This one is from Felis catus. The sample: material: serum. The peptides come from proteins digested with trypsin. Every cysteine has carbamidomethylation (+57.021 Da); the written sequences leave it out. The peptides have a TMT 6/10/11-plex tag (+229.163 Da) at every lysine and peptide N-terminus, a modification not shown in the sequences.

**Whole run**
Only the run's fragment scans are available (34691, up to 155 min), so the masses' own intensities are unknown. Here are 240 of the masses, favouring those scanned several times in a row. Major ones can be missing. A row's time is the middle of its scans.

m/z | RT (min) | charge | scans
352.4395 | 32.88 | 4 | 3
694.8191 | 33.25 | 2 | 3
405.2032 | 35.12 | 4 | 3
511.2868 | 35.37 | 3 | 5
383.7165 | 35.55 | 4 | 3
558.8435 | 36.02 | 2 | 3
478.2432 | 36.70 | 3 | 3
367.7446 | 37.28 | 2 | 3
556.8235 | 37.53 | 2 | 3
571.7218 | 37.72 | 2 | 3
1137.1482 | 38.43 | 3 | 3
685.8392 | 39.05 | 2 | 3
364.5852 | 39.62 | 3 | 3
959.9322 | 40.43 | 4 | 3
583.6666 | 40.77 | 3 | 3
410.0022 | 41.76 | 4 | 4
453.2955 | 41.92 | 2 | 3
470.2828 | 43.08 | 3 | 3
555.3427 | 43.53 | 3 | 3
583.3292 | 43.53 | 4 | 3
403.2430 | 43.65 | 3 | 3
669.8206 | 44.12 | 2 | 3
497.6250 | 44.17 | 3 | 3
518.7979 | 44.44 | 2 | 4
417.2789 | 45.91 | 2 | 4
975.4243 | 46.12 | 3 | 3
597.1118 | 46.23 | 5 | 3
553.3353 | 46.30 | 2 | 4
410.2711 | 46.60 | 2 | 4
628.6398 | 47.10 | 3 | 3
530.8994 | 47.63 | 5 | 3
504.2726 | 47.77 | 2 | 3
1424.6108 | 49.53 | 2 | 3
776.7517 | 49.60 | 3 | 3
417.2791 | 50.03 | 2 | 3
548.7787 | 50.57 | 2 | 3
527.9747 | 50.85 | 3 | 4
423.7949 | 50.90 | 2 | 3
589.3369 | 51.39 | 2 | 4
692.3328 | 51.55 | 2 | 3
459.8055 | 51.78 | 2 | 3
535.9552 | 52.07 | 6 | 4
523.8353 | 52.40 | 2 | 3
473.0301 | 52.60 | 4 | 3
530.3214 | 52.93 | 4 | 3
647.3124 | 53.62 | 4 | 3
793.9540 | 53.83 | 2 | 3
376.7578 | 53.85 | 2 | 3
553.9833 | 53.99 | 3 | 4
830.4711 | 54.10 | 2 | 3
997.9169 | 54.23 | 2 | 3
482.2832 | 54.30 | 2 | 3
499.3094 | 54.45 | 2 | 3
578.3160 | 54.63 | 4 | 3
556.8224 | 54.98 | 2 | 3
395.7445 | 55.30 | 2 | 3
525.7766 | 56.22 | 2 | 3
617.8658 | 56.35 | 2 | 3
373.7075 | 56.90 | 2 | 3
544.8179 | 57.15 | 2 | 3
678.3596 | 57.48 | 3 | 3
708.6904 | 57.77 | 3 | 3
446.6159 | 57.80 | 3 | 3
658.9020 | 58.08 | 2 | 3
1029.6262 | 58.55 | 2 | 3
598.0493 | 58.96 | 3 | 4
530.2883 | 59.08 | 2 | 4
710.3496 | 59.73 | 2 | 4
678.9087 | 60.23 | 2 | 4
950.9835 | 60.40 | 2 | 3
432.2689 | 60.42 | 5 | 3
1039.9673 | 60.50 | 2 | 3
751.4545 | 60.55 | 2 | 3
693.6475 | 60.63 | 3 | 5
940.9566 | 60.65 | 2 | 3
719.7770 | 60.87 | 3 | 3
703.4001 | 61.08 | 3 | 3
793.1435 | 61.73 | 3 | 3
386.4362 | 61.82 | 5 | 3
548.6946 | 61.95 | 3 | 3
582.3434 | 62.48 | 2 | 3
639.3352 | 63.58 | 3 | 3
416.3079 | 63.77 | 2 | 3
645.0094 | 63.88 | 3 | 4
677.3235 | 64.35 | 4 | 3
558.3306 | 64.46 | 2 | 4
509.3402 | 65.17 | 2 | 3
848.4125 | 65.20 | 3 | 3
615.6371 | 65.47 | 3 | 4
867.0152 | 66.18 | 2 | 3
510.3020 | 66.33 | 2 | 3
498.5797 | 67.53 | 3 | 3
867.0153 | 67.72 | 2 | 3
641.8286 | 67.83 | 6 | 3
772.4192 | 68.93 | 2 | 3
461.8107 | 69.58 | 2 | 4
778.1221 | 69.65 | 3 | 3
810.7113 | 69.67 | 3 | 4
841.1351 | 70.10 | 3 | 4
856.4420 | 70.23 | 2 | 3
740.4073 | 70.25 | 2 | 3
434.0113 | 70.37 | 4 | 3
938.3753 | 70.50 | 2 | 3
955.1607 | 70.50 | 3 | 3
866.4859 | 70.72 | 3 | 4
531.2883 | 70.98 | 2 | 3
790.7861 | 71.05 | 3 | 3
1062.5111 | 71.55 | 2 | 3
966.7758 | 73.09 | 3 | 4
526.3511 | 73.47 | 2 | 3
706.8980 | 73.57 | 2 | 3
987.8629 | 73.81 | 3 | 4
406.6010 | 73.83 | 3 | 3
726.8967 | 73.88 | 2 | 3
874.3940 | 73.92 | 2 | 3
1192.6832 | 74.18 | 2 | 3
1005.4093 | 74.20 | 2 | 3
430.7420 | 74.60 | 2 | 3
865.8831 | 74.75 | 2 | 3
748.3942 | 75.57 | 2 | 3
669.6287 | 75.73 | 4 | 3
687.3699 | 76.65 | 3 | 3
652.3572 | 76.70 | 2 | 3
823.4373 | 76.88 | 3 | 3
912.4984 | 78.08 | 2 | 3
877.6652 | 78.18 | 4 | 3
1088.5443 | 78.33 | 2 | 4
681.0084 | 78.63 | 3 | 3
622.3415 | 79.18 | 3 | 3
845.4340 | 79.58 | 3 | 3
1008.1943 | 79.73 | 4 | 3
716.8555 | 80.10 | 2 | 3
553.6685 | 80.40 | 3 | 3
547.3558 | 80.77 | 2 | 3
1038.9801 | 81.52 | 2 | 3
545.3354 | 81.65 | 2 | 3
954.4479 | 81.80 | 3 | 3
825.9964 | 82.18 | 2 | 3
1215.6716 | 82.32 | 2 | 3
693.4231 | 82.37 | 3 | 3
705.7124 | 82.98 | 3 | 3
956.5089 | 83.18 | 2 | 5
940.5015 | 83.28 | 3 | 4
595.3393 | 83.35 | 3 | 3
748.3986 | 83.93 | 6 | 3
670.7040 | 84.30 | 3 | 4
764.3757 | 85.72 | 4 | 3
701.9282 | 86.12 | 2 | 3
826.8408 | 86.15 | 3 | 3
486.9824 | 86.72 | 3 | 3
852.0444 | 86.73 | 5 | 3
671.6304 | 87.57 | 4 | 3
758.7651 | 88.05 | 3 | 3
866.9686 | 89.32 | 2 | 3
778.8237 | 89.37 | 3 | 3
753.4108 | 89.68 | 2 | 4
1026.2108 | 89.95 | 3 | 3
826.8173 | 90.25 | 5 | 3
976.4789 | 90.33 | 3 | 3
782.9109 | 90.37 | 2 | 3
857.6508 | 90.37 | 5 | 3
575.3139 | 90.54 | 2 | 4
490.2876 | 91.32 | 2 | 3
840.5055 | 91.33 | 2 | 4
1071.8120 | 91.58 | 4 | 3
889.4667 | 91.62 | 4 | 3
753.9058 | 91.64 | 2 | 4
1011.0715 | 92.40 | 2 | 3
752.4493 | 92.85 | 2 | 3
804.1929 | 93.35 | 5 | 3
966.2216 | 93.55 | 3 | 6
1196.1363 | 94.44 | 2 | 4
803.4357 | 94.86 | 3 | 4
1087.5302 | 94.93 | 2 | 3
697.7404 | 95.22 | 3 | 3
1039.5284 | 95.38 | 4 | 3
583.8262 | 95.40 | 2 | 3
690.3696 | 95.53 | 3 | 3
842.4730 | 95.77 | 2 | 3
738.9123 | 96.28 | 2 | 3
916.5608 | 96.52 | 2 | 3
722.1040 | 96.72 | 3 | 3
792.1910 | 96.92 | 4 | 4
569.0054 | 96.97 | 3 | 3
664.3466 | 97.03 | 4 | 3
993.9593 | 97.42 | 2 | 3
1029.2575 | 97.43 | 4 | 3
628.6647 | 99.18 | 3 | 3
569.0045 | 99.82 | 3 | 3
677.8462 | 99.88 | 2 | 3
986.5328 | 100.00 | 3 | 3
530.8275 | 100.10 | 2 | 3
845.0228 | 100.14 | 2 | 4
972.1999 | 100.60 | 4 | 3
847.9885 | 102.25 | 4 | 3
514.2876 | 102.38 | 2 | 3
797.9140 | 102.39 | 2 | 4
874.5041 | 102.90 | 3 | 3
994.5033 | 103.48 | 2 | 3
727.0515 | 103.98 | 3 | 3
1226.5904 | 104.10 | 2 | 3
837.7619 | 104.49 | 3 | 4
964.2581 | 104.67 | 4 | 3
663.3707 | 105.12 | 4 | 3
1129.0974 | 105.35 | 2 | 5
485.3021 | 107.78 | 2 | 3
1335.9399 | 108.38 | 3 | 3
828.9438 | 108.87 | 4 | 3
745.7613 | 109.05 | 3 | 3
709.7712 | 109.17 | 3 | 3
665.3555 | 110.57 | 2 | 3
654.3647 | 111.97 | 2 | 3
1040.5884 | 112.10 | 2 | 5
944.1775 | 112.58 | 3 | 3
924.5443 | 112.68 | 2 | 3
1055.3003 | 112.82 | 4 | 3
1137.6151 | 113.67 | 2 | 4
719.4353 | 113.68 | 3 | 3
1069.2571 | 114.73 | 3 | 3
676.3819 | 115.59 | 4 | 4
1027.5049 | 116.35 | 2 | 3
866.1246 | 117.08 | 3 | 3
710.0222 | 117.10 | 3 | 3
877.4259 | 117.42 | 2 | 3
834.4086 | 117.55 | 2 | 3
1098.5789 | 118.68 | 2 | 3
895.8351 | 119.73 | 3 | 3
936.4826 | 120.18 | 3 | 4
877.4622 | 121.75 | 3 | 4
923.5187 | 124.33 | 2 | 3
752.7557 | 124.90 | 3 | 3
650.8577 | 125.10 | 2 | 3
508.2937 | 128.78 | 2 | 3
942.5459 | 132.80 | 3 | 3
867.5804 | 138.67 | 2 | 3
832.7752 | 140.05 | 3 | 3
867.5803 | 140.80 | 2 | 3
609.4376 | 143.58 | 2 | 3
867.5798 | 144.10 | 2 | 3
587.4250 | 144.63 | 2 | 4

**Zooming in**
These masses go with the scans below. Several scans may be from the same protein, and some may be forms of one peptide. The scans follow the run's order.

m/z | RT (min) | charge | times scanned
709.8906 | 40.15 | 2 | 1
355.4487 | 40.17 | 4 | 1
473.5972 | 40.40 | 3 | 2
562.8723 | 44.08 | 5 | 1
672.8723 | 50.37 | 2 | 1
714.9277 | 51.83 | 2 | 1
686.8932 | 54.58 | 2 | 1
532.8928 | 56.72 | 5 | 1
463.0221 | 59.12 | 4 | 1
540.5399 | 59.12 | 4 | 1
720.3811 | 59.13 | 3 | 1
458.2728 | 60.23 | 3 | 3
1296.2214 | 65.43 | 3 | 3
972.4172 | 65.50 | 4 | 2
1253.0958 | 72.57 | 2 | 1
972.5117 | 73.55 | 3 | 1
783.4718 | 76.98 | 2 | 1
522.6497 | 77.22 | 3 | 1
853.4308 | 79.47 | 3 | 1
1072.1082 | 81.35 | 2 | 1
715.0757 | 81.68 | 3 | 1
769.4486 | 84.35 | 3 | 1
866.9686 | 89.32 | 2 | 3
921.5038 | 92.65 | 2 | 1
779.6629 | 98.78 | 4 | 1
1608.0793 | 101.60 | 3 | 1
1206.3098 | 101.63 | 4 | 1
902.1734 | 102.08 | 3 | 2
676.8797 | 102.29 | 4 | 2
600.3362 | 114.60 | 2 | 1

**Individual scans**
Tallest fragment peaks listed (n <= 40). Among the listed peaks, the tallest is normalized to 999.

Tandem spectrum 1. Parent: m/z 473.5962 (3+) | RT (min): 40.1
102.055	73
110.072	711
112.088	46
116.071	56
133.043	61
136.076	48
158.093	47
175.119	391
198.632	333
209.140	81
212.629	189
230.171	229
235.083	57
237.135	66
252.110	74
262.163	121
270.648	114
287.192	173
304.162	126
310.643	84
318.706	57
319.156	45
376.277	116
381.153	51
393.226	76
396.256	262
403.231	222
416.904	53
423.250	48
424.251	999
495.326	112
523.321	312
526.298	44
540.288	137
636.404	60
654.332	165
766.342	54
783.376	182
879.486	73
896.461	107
Annotation:
imm E 102.055
imm H 110.072
imm R-17 112.088
y1-17 158.093
y1 175.119
int. HV-28 209.140
b2^2+ 212.629
cleaved tag 230.171
int. HV 237.135
int. NH 252.110
b3^2+ 262.163
y4^2+ 270.648
b1 287.192
y2 304.162
b4^2+ 318.706
y5-17^2+ 319.156
int. ENH 381.153
a2 396.256
y3 403.231
b2 424.251
a3 495.326
b3 523.321
y4 540.288
b4 636.404
y5 654.332
y6-17 766.342
y6 783.376
b6 879.486
y7 896.461
Proposed peptide: GHVLENHVER - very high
Protein: Inter-alpha-trypsin inhibitor heavy chain H1 (ITIH1, A0ABI8AD18)

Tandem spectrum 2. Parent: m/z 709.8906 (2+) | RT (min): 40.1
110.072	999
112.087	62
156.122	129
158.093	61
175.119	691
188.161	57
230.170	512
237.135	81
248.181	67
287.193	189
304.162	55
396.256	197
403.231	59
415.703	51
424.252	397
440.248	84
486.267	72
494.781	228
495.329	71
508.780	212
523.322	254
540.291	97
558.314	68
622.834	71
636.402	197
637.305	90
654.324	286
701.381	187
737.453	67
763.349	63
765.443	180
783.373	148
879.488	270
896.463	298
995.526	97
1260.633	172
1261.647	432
Same neutral mass as scan 1, at another charge and at about the same time. Shared peaks include that scan's b6, y1, y2, y3, y4, y5, y6 and y7.
Annotation:
imm H 110.072
imm R-17 112.087
y1-17 158.093
y1 175.119
cleaved tag 230.170
int. HV 237.135
b1 287.193
y2 304.162
a2 396.256
y3 403.231
b2 424.252
b6^2+ 440.248
a3 495.329
b7^2+ 508.780
b3 523.322
y4 540.291
b8^2+ 558.314
b9^2+ 622.834
b4 636.402
y5-17 637.305
y5 654.324
p-17^2+ 701.381
a5 737.453
b5 765.443
y6 783.373
b6 879.488
y7 896.463
y8 995.526
Proposed peptide: GHVLENHVER - very high
Protein: Inter-alpha-trypsin inhibitor heavy chain H1 (ITIH1, A0ABI8AD18)

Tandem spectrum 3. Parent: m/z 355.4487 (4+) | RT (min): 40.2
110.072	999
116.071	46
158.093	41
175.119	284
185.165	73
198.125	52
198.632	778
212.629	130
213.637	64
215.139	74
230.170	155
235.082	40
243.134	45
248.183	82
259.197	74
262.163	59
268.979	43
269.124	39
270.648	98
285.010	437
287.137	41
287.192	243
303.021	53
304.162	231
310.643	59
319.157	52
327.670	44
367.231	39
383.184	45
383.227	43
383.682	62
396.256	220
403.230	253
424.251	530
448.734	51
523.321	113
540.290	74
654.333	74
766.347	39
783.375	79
Same neutral mass as scan 2, in a different charge state and at about the same time. Recurring here: scan 2's b2, b3, y1, y2, y3, y4, y5 and y6.
Annotation:
imm H 110.072
y1-17 158.093
y1 175.119
b2^2+ 212.629
int. LE-28 215.139
cleaved tag 230.170
int. LE 243.134
a1 259.197
b3^2+ 262.163
y4^2+ 270.648
y2-17 287.137
b1 287.192
y2 304.162
y5-17^2+ 319.157
y5^2+ 327.670
y6-18^2+ 383.184
b5^2+ 383.227
y6-17^2+ 383.682
a2 396.256
y3 403.230
b2 424.251
y7^2+ 448.734
b3 523.321
y4 540.290
y5 654.333
y6-17 766.347
y6 783.375
Proposed peptide: GHVLENHVER - very high
Protein: Inter-alpha-trypsin inhibitor heavy chain H1 (ITIH1, A0ABI8AD18)

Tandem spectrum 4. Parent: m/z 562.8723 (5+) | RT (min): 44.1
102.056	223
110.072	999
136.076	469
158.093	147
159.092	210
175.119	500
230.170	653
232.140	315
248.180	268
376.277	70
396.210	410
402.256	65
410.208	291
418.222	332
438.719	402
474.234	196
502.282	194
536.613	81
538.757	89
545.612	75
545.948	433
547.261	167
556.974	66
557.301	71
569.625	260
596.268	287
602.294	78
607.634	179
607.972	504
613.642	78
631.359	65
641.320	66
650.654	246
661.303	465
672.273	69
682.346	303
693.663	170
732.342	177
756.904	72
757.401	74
Annotation:
imm E 102.056
imm H 110.072
y1-17 158.093
imm W 159.092
y1 175.119
cleaved tag 230.170
y2 232.140
b6^2+ 410.208
y3 418.222
b7^2+ 438.719
b8^2+ 474.234
b9^2+ 538.757
b12^3+ 545.948
y4 547.261
b13^3+ 569.625
b10^2+ 596.268
b14^3+ 607.972
int. DSKA 631.359
b15^3+ 650.654
y5 661.303
b5 682.346
b16^3+ 693.663
y6 732.342
Proposed peptide: HGNSGHGAEDSKADQEANEWGR - very high
Protein: Serum amyloid A protein (SAA, Q1T773)

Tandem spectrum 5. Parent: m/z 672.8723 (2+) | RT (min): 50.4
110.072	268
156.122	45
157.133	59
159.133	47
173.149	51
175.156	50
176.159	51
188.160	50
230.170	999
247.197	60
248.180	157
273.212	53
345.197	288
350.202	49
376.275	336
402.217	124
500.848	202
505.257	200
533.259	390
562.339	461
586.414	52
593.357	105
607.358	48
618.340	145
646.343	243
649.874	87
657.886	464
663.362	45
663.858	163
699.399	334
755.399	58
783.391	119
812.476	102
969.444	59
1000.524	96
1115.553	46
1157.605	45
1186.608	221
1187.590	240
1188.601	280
Annotation:
imm H 110.072
cleaved tag 230.170
b1 345.197
y4^2+ 350.202
y1 376.275
b2 402.217
b3 533.259
y3 562.339
b4 646.343
y4 699.399
y5 812.476
Proposed peptide: DGMLHGEK - very high
Protein: Beta-2-glycoprotein 1 (APOH, A0ABI7X0U0)

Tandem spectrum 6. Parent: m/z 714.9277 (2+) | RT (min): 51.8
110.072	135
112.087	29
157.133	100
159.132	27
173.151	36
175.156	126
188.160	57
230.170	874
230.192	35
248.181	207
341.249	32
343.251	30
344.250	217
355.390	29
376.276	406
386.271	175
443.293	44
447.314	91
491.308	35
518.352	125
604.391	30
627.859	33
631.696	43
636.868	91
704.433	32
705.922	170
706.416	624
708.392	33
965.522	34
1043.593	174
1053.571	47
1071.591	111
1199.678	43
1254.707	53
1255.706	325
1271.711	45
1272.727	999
Annotation:
imm R-17 112.087
cleaved tag 230.170
y1 376.276
b1 386.271
b2 443.293
y2 447.314
y3 518.352
y4 704.433
p-18^2+ 705.922
p-17^2+ 706.416
b6-17 708.392
b8-17 965.522
y9 1043.593
b9 1053.571
Proposed peptide: RGPGGAWAAK - very high
Protein: Serum amyloid A protein (SAA, Q1T773)

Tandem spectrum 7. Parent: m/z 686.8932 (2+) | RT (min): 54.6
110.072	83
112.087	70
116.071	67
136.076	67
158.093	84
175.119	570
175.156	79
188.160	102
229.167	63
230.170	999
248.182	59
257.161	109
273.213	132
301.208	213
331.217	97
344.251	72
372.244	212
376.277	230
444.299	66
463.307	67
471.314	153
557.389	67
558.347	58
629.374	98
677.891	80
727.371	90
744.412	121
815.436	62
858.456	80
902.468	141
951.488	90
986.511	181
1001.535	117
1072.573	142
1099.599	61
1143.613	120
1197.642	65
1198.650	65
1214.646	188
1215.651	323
Annotation:
imm R-17 112.087
y1-17 158.093
y1 175.119
cleaved tag 230.170
y2-17 257.161
a1 273.213
b1 301.208
a2 344.251
b2 372.244
y4 444.299
b3 471.314
b4 558.347
y6 629.374
p-18^2+ 677.891
b6 744.412
y8 815.436
b7 858.456
y9 902.468
b9 986.511
y10 1001.535
y11 1072.573
b10 1099.599
b11 1198.650
Proposed peptide: AAVSGENAGLVR - very high
Protein: Inter-alpha-trypsin inhibitor heavy chain H1 (ITIH1, A0ABI8AD18)

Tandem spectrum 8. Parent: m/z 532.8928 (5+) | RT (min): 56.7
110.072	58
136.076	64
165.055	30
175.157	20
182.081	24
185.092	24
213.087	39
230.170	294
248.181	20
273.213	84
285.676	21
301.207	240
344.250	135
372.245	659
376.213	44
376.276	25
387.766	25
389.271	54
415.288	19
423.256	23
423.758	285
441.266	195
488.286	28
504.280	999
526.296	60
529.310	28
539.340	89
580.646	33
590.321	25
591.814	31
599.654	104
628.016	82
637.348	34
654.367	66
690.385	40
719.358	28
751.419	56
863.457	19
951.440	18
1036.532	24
Annotation:
imm H 110.072
imm Y 136.076
y1 182.081
cleaved tag 230.170
y4^2+ 376.213
b4^2+ 423.758
b6^2+ 529.310
y2 539.340
b11^3+ 580.646
b12^3+ 599.654
b13^3+ 637.348
y3 654.367
y4 751.419
Proposed peptide: SGKDPNHYRPEGLPDKY - very high
Protein: Serum amyloid A protein (SAA, Q1T773)

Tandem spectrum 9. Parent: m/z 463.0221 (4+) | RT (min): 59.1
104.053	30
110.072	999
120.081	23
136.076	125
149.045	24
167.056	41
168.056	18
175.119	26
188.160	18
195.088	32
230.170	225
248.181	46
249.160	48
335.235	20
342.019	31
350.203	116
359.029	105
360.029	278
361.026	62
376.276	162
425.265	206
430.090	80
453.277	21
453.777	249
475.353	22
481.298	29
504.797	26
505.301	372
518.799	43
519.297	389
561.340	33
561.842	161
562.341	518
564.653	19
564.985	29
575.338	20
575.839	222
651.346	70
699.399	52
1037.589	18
Compared with scan 5, the neutral mass is about 504.33 Da heavier. Recurring here: scan 5's y1, y3, y4 and y4^2+. Shifted by that mass: scan 5's b3 to 1037.589 (b5 here).
Annotation:
imm M 104.053
imm H 110.072
imm F 120.081
int. HG 195.088
cleaved tag 230.170
y4^2+ 350.203
y1 376.276
b3^2+ 425.265
b4^2+ 453.777
b5^2+ 519.297
y3 562.341
b6^2+ 575.839
y4 699.399
b5 1037.589
Proposed peptide: FKDGMLHGEK - very high
Protein: Beta-2-glycoprotein 1 (APOH, A0ABI7X0U0)

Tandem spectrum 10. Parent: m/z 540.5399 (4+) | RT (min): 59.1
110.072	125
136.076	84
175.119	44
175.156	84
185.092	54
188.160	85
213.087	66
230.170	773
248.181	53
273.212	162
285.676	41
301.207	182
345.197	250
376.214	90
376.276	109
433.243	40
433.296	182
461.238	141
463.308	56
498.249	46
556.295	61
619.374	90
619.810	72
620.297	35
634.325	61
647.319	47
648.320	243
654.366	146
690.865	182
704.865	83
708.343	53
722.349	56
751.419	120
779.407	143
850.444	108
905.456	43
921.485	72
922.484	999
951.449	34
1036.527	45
Compared with scan 8, the neutral mass is about 501.30 Da lighter. Recurring here: scan 8's y3, y4 and y4^2+.
Annotation:
imm H 110.072
imm Y 136.076
cleaved tag 230.170
b1 345.197
y4^2+ 376.214
b6-17^2+ 498.249
b3 556.295
b8^2+ 619.810
b9^2+ 648.320
y3 654.366
b10^2+ 704.865
y4 751.419
y12-18^2+ 850.444
Proposed peptide: DPNHYRPEGLPDKY - high
Protein: Serum amyloid A protein (SAA, Q1T773)

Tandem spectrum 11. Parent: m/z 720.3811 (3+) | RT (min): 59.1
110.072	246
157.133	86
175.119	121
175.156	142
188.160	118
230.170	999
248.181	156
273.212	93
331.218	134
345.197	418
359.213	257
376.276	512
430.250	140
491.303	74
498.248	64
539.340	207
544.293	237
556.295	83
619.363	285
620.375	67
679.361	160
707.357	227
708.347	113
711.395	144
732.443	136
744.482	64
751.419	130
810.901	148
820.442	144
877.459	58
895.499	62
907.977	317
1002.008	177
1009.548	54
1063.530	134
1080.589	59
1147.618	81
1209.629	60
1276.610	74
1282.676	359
The same neutral mass as scan 10, at another charge and at about the same time. Shared peaks include scan 10's b1, b3 and y4.
Annotation:
imm H 110.072
cleaved tag 230.170
b1 345.197
b6-17^2+ 498.248
y2 539.340
b3 556.295
y4 751.419
b12^2+ 810.901
y13^2+ 907.977
y8 1147.618
Proposed peptide: DPNHYRPEGLPDKY - high
Protein: Serum amyloid A protein (SAA, Q1T773)
Likely co-fragmented peptide: EANYIGADK, charge 2, m/z 719.90; its peaks: y1 376.276, b2 430.250, y2 491.303, b3 544.293, y4 619.363, b4 707.357, y5 732.443, b5 820.442, b6 877.459, y7 1009.548, b8 1063.530, y8 1080.589

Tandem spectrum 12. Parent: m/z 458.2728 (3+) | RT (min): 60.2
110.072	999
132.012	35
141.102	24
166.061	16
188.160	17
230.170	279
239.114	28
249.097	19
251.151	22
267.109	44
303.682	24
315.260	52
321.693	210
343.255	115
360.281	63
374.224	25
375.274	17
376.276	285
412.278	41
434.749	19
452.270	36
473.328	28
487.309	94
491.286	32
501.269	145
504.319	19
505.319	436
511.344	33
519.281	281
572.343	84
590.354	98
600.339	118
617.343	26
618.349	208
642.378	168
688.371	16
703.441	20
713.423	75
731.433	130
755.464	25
Annotation:
cleaved tag 230.170
b2 374.224
b3 487.309
y6 617.343
y6 isotope 618.349
y7 688.371
Proposed peptide: GSLVPASAANVR via the M+2 peak - low
Protein: Inter-alpha-trypsin inhibitor heavy chain H1 (ITIH1, A0ABI8AD18), if the peptide is right

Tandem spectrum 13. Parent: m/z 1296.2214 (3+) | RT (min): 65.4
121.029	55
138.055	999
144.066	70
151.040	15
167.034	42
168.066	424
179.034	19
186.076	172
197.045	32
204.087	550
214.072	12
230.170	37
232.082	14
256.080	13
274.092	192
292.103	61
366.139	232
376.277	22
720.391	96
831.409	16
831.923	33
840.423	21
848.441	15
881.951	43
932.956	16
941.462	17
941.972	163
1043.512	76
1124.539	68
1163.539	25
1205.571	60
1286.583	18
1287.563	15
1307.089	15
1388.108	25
Annotation:
HexNAc fragment 138.055
HexNAc fragment 144.066
HexNAc-2H2O 168.066
HexNAc-H2O 186.076
HexNAc 204.087
cleaved tag 230.170
NeuAc-H2O 274.092
NeuAc 292.103
HexHexNAc 366.139
y1 376.277
y4 720.391
y5-17 831.409
Y0^2+ 840.423
y5 848.441
Y1^2+ 941.972
Y2^2+ 1043.512
Y3^2+ 1124.539
Y4^2+ 1205.571
b10-18 1286.583
b10-17 1287.563
Proposed peptide: SGN(+2204.77)WSAQPSCK via the M+2 peak - high
Protein: Beta-2-glycoprotein 1 (APOH, A0ABI7X0U0)

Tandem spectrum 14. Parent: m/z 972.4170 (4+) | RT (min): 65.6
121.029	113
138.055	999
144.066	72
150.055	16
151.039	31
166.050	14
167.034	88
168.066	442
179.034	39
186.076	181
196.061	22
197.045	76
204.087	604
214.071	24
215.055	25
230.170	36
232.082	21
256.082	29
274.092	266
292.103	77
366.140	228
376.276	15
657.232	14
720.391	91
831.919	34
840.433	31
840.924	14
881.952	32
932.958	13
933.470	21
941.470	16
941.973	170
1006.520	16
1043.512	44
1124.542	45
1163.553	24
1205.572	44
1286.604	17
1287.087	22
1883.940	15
Annotation:
HexNAc fragment 138.055
HexNAc fragment 144.066
HexNAc-2H2O 168.066
HexNAc-H2O 186.076
HexNAc 204.087
cleaved tag 230.170
NeuAc-H2O 274.092
NeuAc 292.103
HexHexNAc 366.140
y1 376.276
HexHexNAcNeuAc 657.232
y4 720.391
Y0^2+ 840.433
Y1^2+ 941.973
y7 1006.520
Y2^2+ 1043.512
Y3^2+ 1124.542
Y4^2+ 1205.572
b10-18 1286.604
Proposed peptide: SGN(+2204.77)WSAQPSCK via the M+2 peak - high
Protein: Beta-2-glycoprotein 1 (APOH, A0ABI7X0U0)

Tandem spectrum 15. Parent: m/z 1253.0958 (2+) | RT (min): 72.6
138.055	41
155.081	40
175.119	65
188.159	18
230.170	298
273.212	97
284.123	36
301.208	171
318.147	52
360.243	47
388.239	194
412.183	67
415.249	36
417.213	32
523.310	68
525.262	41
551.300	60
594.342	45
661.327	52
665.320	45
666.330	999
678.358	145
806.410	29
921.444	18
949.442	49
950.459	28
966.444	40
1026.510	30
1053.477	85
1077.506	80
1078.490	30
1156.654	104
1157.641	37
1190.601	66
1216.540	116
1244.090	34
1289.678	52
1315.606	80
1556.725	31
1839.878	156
Annotation:
int. PG 155.081
y1 175.119
cleaved tag 230.170
a1 273.212
int. PGE 284.123
b1 301.208
int. PGY 318.147
a2 360.243
b2 388.239
int. PGEQ 412.183
int. PGYV 417.213
a3 523.310
b3 551.300
y6-17 661.327
b4 666.330
y6 678.358
y7 806.410
b7 949.442
y8 966.444
y9 1053.477
b8 1077.506
b9 1190.601
y10 1216.540
p-18^2+ 1244.090
b10 1289.678
y11 1315.606
y13 1556.725
y16 1839.878
Proposed peptide: ASYDPGEQIVYSCQPGYVSR - high
Protein: Beta-2-glycoprotein 1 (APOH, A0ABI7X0U0)

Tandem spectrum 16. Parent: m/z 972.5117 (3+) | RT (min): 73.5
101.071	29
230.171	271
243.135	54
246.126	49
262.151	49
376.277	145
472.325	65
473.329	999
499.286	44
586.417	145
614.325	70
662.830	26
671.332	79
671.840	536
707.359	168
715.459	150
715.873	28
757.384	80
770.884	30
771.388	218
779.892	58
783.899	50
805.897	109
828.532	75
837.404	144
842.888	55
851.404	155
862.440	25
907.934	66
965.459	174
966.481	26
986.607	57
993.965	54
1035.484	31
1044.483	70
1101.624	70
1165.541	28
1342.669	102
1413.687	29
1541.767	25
Annotation:
imm Q 101.071
cleaved tag 230.171
int. IE 243.135
y1 376.277
y2 473.329
b4^2+ 499.286
y3 586.417
b6^2+ 614.325
b7-18^2+ 662.830
b7^2+ 671.840
b8^2+ 707.359
y4 715.459
b9^2+ 771.388
y5 828.532
b10-17^2+ 842.888
b10^2+ 851.404
b11^2+ 907.934
b12^2+ 965.459
y7 986.607
b13^2+ 993.965
b14-18^2+ 1035.484
b14^2+ 1044.483
y8 1101.624
b16^2+ 1165.541
b7 1342.669
b8 1413.687
b9 1541.767
Proposed peptide: KCSYTEDAQCIDGTIEIPK - very high
Protein: Beta-2-glycoprotein 1 (APOH, A0ABI7X0U0)

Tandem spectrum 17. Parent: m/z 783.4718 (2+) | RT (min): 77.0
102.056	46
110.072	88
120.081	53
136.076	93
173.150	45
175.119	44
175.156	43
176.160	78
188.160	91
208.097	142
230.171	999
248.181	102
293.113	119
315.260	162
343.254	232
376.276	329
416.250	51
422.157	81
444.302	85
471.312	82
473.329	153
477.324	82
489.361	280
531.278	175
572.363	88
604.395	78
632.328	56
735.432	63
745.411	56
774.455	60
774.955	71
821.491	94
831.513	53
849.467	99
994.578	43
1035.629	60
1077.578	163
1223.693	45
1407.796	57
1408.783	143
Annotation:
imm Y 136.076
cleaved tag 230.171
a1 315.260
b1 343.254
y1 376.276
b2 444.302
y2 489.361
b3 572.363
b4 735.432
p-17^2+ 774.955
y5 831.513
b5 849.467
y6 994.578
b7 1077.578
y8 1223.693
Proposed peptide: LTQYNIDIK - very high
Protein: Inter-alpha-trypsin inhibitor heavy chain H1 (ITIH1, A0ABI8AD18)

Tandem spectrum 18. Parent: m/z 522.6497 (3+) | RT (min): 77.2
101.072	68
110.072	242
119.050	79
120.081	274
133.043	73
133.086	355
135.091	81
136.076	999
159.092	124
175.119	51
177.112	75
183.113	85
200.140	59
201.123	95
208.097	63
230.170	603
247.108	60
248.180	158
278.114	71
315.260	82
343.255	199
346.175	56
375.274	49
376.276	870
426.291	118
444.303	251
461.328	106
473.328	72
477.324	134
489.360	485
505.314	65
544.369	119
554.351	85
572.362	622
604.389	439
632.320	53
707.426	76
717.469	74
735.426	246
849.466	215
Same neutral mass as scan 17, at another charge and at about the same time. Shared peaks include scan 17's b1, b2, b3, b4, b5, y1 and y2.
Annotation:
imm Q 101.072
imm Y 136.076
cleaved tag 230.170
int. YN 278.114
a1 315.260
b1 343.255
y1 376.276
b2-18 426.291
b2 444.303
y2 489.360
a3 544.369
b3-18 554.351
b3 572.362
y3 604.389
a4 707.426
y4 717.469
b4 735.426
b5 849.466
Proposed peptide: LTQYNIDIK - very high
Protein: Inter-alpha-trypsin inhibitor heavy chain H1 (ITIH1, A0ABI8AD18)

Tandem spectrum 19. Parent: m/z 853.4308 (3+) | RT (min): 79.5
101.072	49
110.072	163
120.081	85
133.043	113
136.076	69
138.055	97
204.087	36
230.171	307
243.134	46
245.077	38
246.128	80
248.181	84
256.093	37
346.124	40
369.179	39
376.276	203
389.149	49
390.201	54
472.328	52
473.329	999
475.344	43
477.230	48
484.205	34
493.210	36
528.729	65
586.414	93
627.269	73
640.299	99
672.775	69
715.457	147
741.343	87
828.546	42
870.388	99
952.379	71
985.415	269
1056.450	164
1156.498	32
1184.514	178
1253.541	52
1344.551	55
Against scan 16, the neutral mass is about 357.24 Da lighter. Shared peaks include that scan's y1, y2, y3, y4 and y5. Moved by the same mass: that scan's b7 to 985.415 (b6 here), b8 to 1056.450 (b7 here), b9 to 1184.514 (b8 here).
Annotation:
imm Q 101.072
imm C(cam) 133.043
imm Y 136.076
cleaved tag 230.171
int. IE 243.134
int. ED 245.077
int. TED 346.124
y1 376.276
int. CID 389.149
b1 390.201
y2 473.329
b2 477.230
y3 586.414
b3 640.299
y4 715.457
b4 741.343
y5 828.546
b5 870.388
b6 985.415
b7 1056.450
b8 1184.514
b9 1344.551
Proposed peptide: CSYTEDAQCIDGTIEIPK - high
Protein: Beta-2-glycoprotein 1 (APOH, A0ABI7X0U0)

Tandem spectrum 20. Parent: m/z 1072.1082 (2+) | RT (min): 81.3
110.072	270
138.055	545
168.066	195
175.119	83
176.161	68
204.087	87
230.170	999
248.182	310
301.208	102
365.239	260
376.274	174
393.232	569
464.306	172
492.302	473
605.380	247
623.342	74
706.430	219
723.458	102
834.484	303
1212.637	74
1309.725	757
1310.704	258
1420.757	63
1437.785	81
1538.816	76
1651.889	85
Annotation:
y1 175.119
cleaved tag 230.170
a1 365.239
b1 393.232
a2 464.306
b2 492.302
b3 605.380
b4 706.430
b5 834.484
y13 1309.725
y14-17 1420.757
y14 1437.785
y15 1538.816
y16 1651.889
Proposed peptide: YVLTQPPSVAVNLGQTAR - high
Protein: Ig lambda variable (A0A291NH87)

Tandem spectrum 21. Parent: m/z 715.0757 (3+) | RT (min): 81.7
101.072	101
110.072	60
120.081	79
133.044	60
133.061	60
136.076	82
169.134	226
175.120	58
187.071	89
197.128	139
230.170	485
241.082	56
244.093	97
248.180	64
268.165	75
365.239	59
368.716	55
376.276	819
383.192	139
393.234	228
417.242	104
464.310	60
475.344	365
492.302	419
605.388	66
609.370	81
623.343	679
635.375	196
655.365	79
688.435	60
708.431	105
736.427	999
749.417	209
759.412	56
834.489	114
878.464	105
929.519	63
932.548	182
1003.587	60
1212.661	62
Same neutral mass as scan 20, at another charge and at about the same time. The peaks in common include scan 20's b1, b2, b3, b5 and y1.
Annotation:
imm Q 101.072
imm Y 136.076
y1 175.120
cleaved tag 230.170
a1 365.239
b1 393.234
a2 464.310
b2 492.302
b3 605.388
y13^2+ 655.365
y7 759.412
b5 834.489
y9 929.519
y12 1212.661
Proposed peptide: YVLTQPPSVAVNLGQTAR - high
Protein: Ig lambda variable (A0A291NH87)

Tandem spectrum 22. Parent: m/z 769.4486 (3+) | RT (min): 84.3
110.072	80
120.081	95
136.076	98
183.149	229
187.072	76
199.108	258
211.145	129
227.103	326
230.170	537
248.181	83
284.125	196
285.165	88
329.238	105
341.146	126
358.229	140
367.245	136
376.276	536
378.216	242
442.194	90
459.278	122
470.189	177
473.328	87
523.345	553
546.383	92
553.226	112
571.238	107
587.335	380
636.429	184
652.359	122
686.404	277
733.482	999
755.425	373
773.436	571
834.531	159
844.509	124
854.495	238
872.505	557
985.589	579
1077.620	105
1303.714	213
Annotation:
cleaved tag 230.170
b1 358.229
y1 376.276
b3 587.335
b4 686.404
Proposed peptide: QQTVDTSVDGVTIRSLK via the M+1 peak - moderate
Protein: Inter-alpha-trypsin inhibitor heavy chain H1 (ITIH1, A0ABI8AD18), if the peptide is right

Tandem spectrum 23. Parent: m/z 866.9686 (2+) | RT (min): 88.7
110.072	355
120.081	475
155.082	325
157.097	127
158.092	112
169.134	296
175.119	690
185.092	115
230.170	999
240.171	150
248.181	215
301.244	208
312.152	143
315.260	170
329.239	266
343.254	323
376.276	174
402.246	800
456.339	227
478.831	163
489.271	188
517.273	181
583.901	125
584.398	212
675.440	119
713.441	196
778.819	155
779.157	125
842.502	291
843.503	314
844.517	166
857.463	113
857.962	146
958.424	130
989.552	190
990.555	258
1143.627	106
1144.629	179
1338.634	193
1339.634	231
Annotation:
imm F 120.081
y1-17 158.092
y1 175.119
cleaved tag 230.170
a1 301.244
b1 329.239
y4 402.246
b2 489.271
y5 517.273
p-18^2+ 857.962
Proposed peptide: VCPFAGILEN(+0.98)GAVR - moderate
Protein: Beta-2-glycoprotein 1 (APOH, A0ABI7X0U0), if the peptide is right

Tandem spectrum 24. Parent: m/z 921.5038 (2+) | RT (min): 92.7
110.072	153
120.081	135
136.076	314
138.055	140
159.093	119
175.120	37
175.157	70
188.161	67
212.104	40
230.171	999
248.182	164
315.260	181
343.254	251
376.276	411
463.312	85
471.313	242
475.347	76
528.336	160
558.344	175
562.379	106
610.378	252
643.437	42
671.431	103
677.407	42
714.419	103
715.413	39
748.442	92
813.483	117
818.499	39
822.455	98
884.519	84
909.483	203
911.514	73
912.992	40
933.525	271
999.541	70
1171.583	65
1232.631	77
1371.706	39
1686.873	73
Annotation:
imm F 120.081
cleaved tag 230.171
a1 315.260
b1 343.254
y1 376.276
y2 463.312
b2 471.313
b3 558.344
y3 610.378
a4 643.437
b4 671.431
b5 818.499
y6 909.483
p-17^2+ 912.992
b6 933.525
y8 1171.583
b9 1232.631
y10 1371.706
Proposed peptide: LQSLFDAP(+15.99)DFSK - low
Protein: Pigment epithelium-derived factor (SERPINF1, Q95121, Bos taurus), a common contaminant, if the peptide is right

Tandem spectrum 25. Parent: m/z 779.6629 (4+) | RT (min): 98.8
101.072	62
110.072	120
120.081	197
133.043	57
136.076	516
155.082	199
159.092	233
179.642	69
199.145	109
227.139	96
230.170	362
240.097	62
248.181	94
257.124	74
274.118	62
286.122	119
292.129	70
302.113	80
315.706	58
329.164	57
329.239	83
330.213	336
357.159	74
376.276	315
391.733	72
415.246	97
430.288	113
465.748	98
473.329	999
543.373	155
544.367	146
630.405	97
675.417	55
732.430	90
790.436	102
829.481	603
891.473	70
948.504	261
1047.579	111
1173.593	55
Annotation:
imm Q 101.072
imm C(cam) 133.043
imm Y 136.076
int. PG 155.082
imm W 159.092
cleaved tag 230.170
int. QQ 257.124
int. PGM 286.122
int. YQ 292.129
b1 329.239
int. PGMA 357.159
y1 376.276
y6^2+ 415.246
b2 430.288
y2 473.329
b3 543.373
y3 544.367
b4 630.405
y5 732.430
b5 790.436
y6 829.481
b6 891.473
b7 948.504
Proposed peptide: VTISCTGISTYVGWYQQIPGMAPK - high

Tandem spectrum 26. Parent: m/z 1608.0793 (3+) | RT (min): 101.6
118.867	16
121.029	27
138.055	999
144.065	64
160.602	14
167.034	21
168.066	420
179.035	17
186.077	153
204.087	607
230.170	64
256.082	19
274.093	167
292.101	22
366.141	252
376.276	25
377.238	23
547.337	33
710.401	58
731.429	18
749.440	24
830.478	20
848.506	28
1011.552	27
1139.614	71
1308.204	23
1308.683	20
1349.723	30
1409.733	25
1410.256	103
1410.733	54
Annotation:
HexNAc fragment 138.055
HexNAc fragment 144.065
HexNAc-2H2O 168.066
HexNAc-H2O 186.077
HexNAc 204.087
cleaved tag 230.170
NeuAc-H2O 274.093
NeuAc 292.101
HexHexNAc 366.141
y1 376.276
b1 377.238
y3 547.337
y4 710.401
b5-18 731.429
b5 749.440
b6 848.506
b7 1011.552
b8 1139.614
Y0^2+ 1308.204
Y1^2+ 1409.733
Proposed peptide: FATLSVYQPLAGN(+2204.77)NSIYGNK via the M+2 peak - high
Protein: Beta-2-glycoprotein 1 (APOH, A0ABI7X0U0)

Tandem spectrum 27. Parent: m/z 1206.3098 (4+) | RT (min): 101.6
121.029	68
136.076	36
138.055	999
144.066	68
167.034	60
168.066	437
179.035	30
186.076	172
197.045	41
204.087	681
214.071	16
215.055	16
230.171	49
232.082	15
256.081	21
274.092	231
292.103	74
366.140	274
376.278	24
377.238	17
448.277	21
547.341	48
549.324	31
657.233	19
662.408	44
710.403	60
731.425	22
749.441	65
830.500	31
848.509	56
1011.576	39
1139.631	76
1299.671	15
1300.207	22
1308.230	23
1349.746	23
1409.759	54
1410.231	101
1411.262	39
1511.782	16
Annotation: none
Proposed peptide: no reliable match

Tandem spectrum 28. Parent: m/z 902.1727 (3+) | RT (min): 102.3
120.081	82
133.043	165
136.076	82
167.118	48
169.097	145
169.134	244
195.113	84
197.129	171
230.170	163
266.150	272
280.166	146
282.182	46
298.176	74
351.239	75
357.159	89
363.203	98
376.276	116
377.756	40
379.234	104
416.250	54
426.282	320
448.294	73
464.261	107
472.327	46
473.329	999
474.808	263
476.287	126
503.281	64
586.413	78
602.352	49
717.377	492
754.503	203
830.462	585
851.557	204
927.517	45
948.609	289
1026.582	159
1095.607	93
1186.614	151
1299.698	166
Annotation:
imm C(cam) 133.043
int. PP-28 167.118
int. PA 169.097
int. PV-28 169.134
int. PP 195.113
int. PV 197.129
cleaved tag 230.170
int. PPA 266.150
int. PVT-18 280.166
int. PAI 282.182
int. PVT 298.176
int. PVC 357.159
int. PPPA 363.203
y1 376.276
y5^2+ 377.756
int. PPAI 379.234
b1 416.250
y6^2+ 426.282
y2 473.329
y7^2+ 474.808
int. PPPAI 476.287
b2 503.281
y3 586.413
b3 602.352
b4 717.377
y5 754.503
b5 830.462
y6 851.557
b6 927.517
y7 948.609
b7 1026.582
b8 1186.614
b9 1299.698
Proposed peptide: WSVDLPVCLPVTCPPPAIPK - very high
Protein: Beta-2-glycoprotein 1 (APOH, A0ABI7X0U0)

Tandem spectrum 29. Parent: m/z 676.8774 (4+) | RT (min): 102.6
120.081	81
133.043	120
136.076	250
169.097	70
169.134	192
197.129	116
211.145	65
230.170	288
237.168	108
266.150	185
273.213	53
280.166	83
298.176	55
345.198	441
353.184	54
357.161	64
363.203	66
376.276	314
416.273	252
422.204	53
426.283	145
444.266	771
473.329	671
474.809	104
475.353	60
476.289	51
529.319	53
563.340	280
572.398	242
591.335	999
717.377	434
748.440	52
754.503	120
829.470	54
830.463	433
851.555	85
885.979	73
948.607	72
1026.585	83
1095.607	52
Same neutral mass as scan 28, at another charge and at about the same time. The peaks in common include scan 28's b7, y1, y2, y5, y6, y6^2+, y7 and y7^2+.
Annotation:
imm C(cam) 133.043
cleaved tag 230.170
y2^2+ 237.168
int. PPA 266.150
int. PVT-18 280.166
int. PVT 298.176
int. PVC 357.161
int. PPPA 363.203
y1 376.276
y6^2+ 426.283
y2 473.329
y7^2+ 474.809
int. PPPAI 476.289
b4 717.377
y5 754.503
b5 830.463
y6 851.555
y7 948.607
b7 1026.585
Proposed peptide: WSVDLPVCLPVTCPPPAIPK - high
Protein: Beta-2-glycoprotein 1 (APOH, A0ABI7X0U0)

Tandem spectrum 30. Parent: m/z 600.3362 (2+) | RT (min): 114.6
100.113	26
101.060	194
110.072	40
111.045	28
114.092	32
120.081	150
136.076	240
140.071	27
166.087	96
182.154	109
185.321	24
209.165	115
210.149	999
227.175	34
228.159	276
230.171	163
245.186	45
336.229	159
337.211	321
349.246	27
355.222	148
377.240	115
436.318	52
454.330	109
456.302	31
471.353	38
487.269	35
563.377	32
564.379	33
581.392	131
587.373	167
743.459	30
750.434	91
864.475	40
Annotation:
imm F 120.081
imm Y 136.076
y1 166.087
cleaved tag 230.171
a1 349.246
b1 377.240
b3 587.373
b4 750.434
b5 864.475
Proposed peptide: FPLYNLGF - very high
Protein: Inter-alpha-trypsin inhibitor heavy chain H1 (ITIH1, A0ABI8AD18)

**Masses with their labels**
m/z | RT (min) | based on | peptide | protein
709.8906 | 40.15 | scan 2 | GHVLENHVER | ITIH1
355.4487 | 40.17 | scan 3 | GHVLENHVER | ITIH1
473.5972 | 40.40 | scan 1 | GHVLENHVER | ITIH1
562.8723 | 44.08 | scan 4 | HGNSGHGAEDSKADQEANEWGR | SAA
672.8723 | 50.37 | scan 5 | DGMLHGEK | APOH
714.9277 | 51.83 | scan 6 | RGPGGAWAAK | SAA
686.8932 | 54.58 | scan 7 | AAVSGENAGLVR | ITIH1
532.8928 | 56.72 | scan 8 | SGKDPNHYRPEGLPDKY | SAA
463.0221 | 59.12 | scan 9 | FKDGMLHGEK | APOH
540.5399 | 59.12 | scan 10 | DPNHYRPEGLPDKY | SAA
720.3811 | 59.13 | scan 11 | DPNHYRPEGLPDKY | SAA
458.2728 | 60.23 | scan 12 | GSLVPASAANVR via the M+2 peak (uncertain) | ITIH1, if the peptide is right
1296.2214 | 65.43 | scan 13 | SGN(+2204.77)WSAQPSCK via the M+2 peak | APOH
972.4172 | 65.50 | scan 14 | SGN(+2204.77)WSAQPSCK via the M+2 peak | APOH
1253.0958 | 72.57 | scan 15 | ASYDPGEQIVYSCQPGYVSR | APOH
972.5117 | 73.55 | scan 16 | KCSYTEDAQCIDGTIEIPK | APOH
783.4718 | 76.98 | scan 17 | LTQYNIDIK | ITIH1
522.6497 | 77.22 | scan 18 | LTQYNIDIK | ITIH1
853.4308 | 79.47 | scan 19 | CSYTEDAQCIDGTIEIPK | APOH
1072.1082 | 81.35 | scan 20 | YVLTQPPSVAVNLGQTAR | Ig lambda variable (A0A291NH87)
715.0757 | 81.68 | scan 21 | YVLTQPPSVAVNLGQTAR | Ig lambda variable (A0A291NH87)
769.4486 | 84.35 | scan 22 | QQTVDTSVDGVTIRSLK via the M+1 peak (uncertain) | ITIH1, if the peptide is right
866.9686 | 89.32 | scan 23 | VCPFAGILEN(+0.98)GAVR (uncertain) | APOH, if the peptide is right
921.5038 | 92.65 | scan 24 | LQSLFDAP(+15.99)DFSK (only a guess) | SERPINF1 of Bos taurus, a contaminant, if the peptide is right
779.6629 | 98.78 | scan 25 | VTISCTGISTYVGWYQQIPGMAPK | -
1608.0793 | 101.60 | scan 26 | FATLSVYQPLAGN(+2204.77)NSIYGNK via the M+2 peak | APOH
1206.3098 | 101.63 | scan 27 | no label | -
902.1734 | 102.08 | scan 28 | WSVDLPVCLPVTCPPPAIPK | APOH
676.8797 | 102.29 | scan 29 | WSVDLPVCLPVTCPPPAIPK | APOH
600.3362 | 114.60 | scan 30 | FPLYNLGF | ITIH1

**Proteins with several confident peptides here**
- Scans 1, 2, 3, 7, 17, 18 and 30: 4 peptides of Inter-alpha-trypsin inhibitor heavy chain H1 (ITIH1, A0ABI8AD18). These scans cover residues 125-136, 171-179, 427-434 and 554-563 of its 910 residues. Scans 12 and 22 may belong here too.
- Scans 4, 6, 8, 10 and 11: 4 peptides of Serum amyloid A protein (SAA, Q1T773). These scans cover residues 64-73 and 91-129 of its 129 residues.
- Scans 5, 9, 13, 14, 15, 16, 19, 26, 28 and 29: 8 peptides of Beta-2-glycoprotein 1 (APOH, A0ABI7X0U0). These scans cover residues 39-58, 130-169, 251-261, 286-295 and 306-324 of its 345 residues. Scan 23 may belong here too.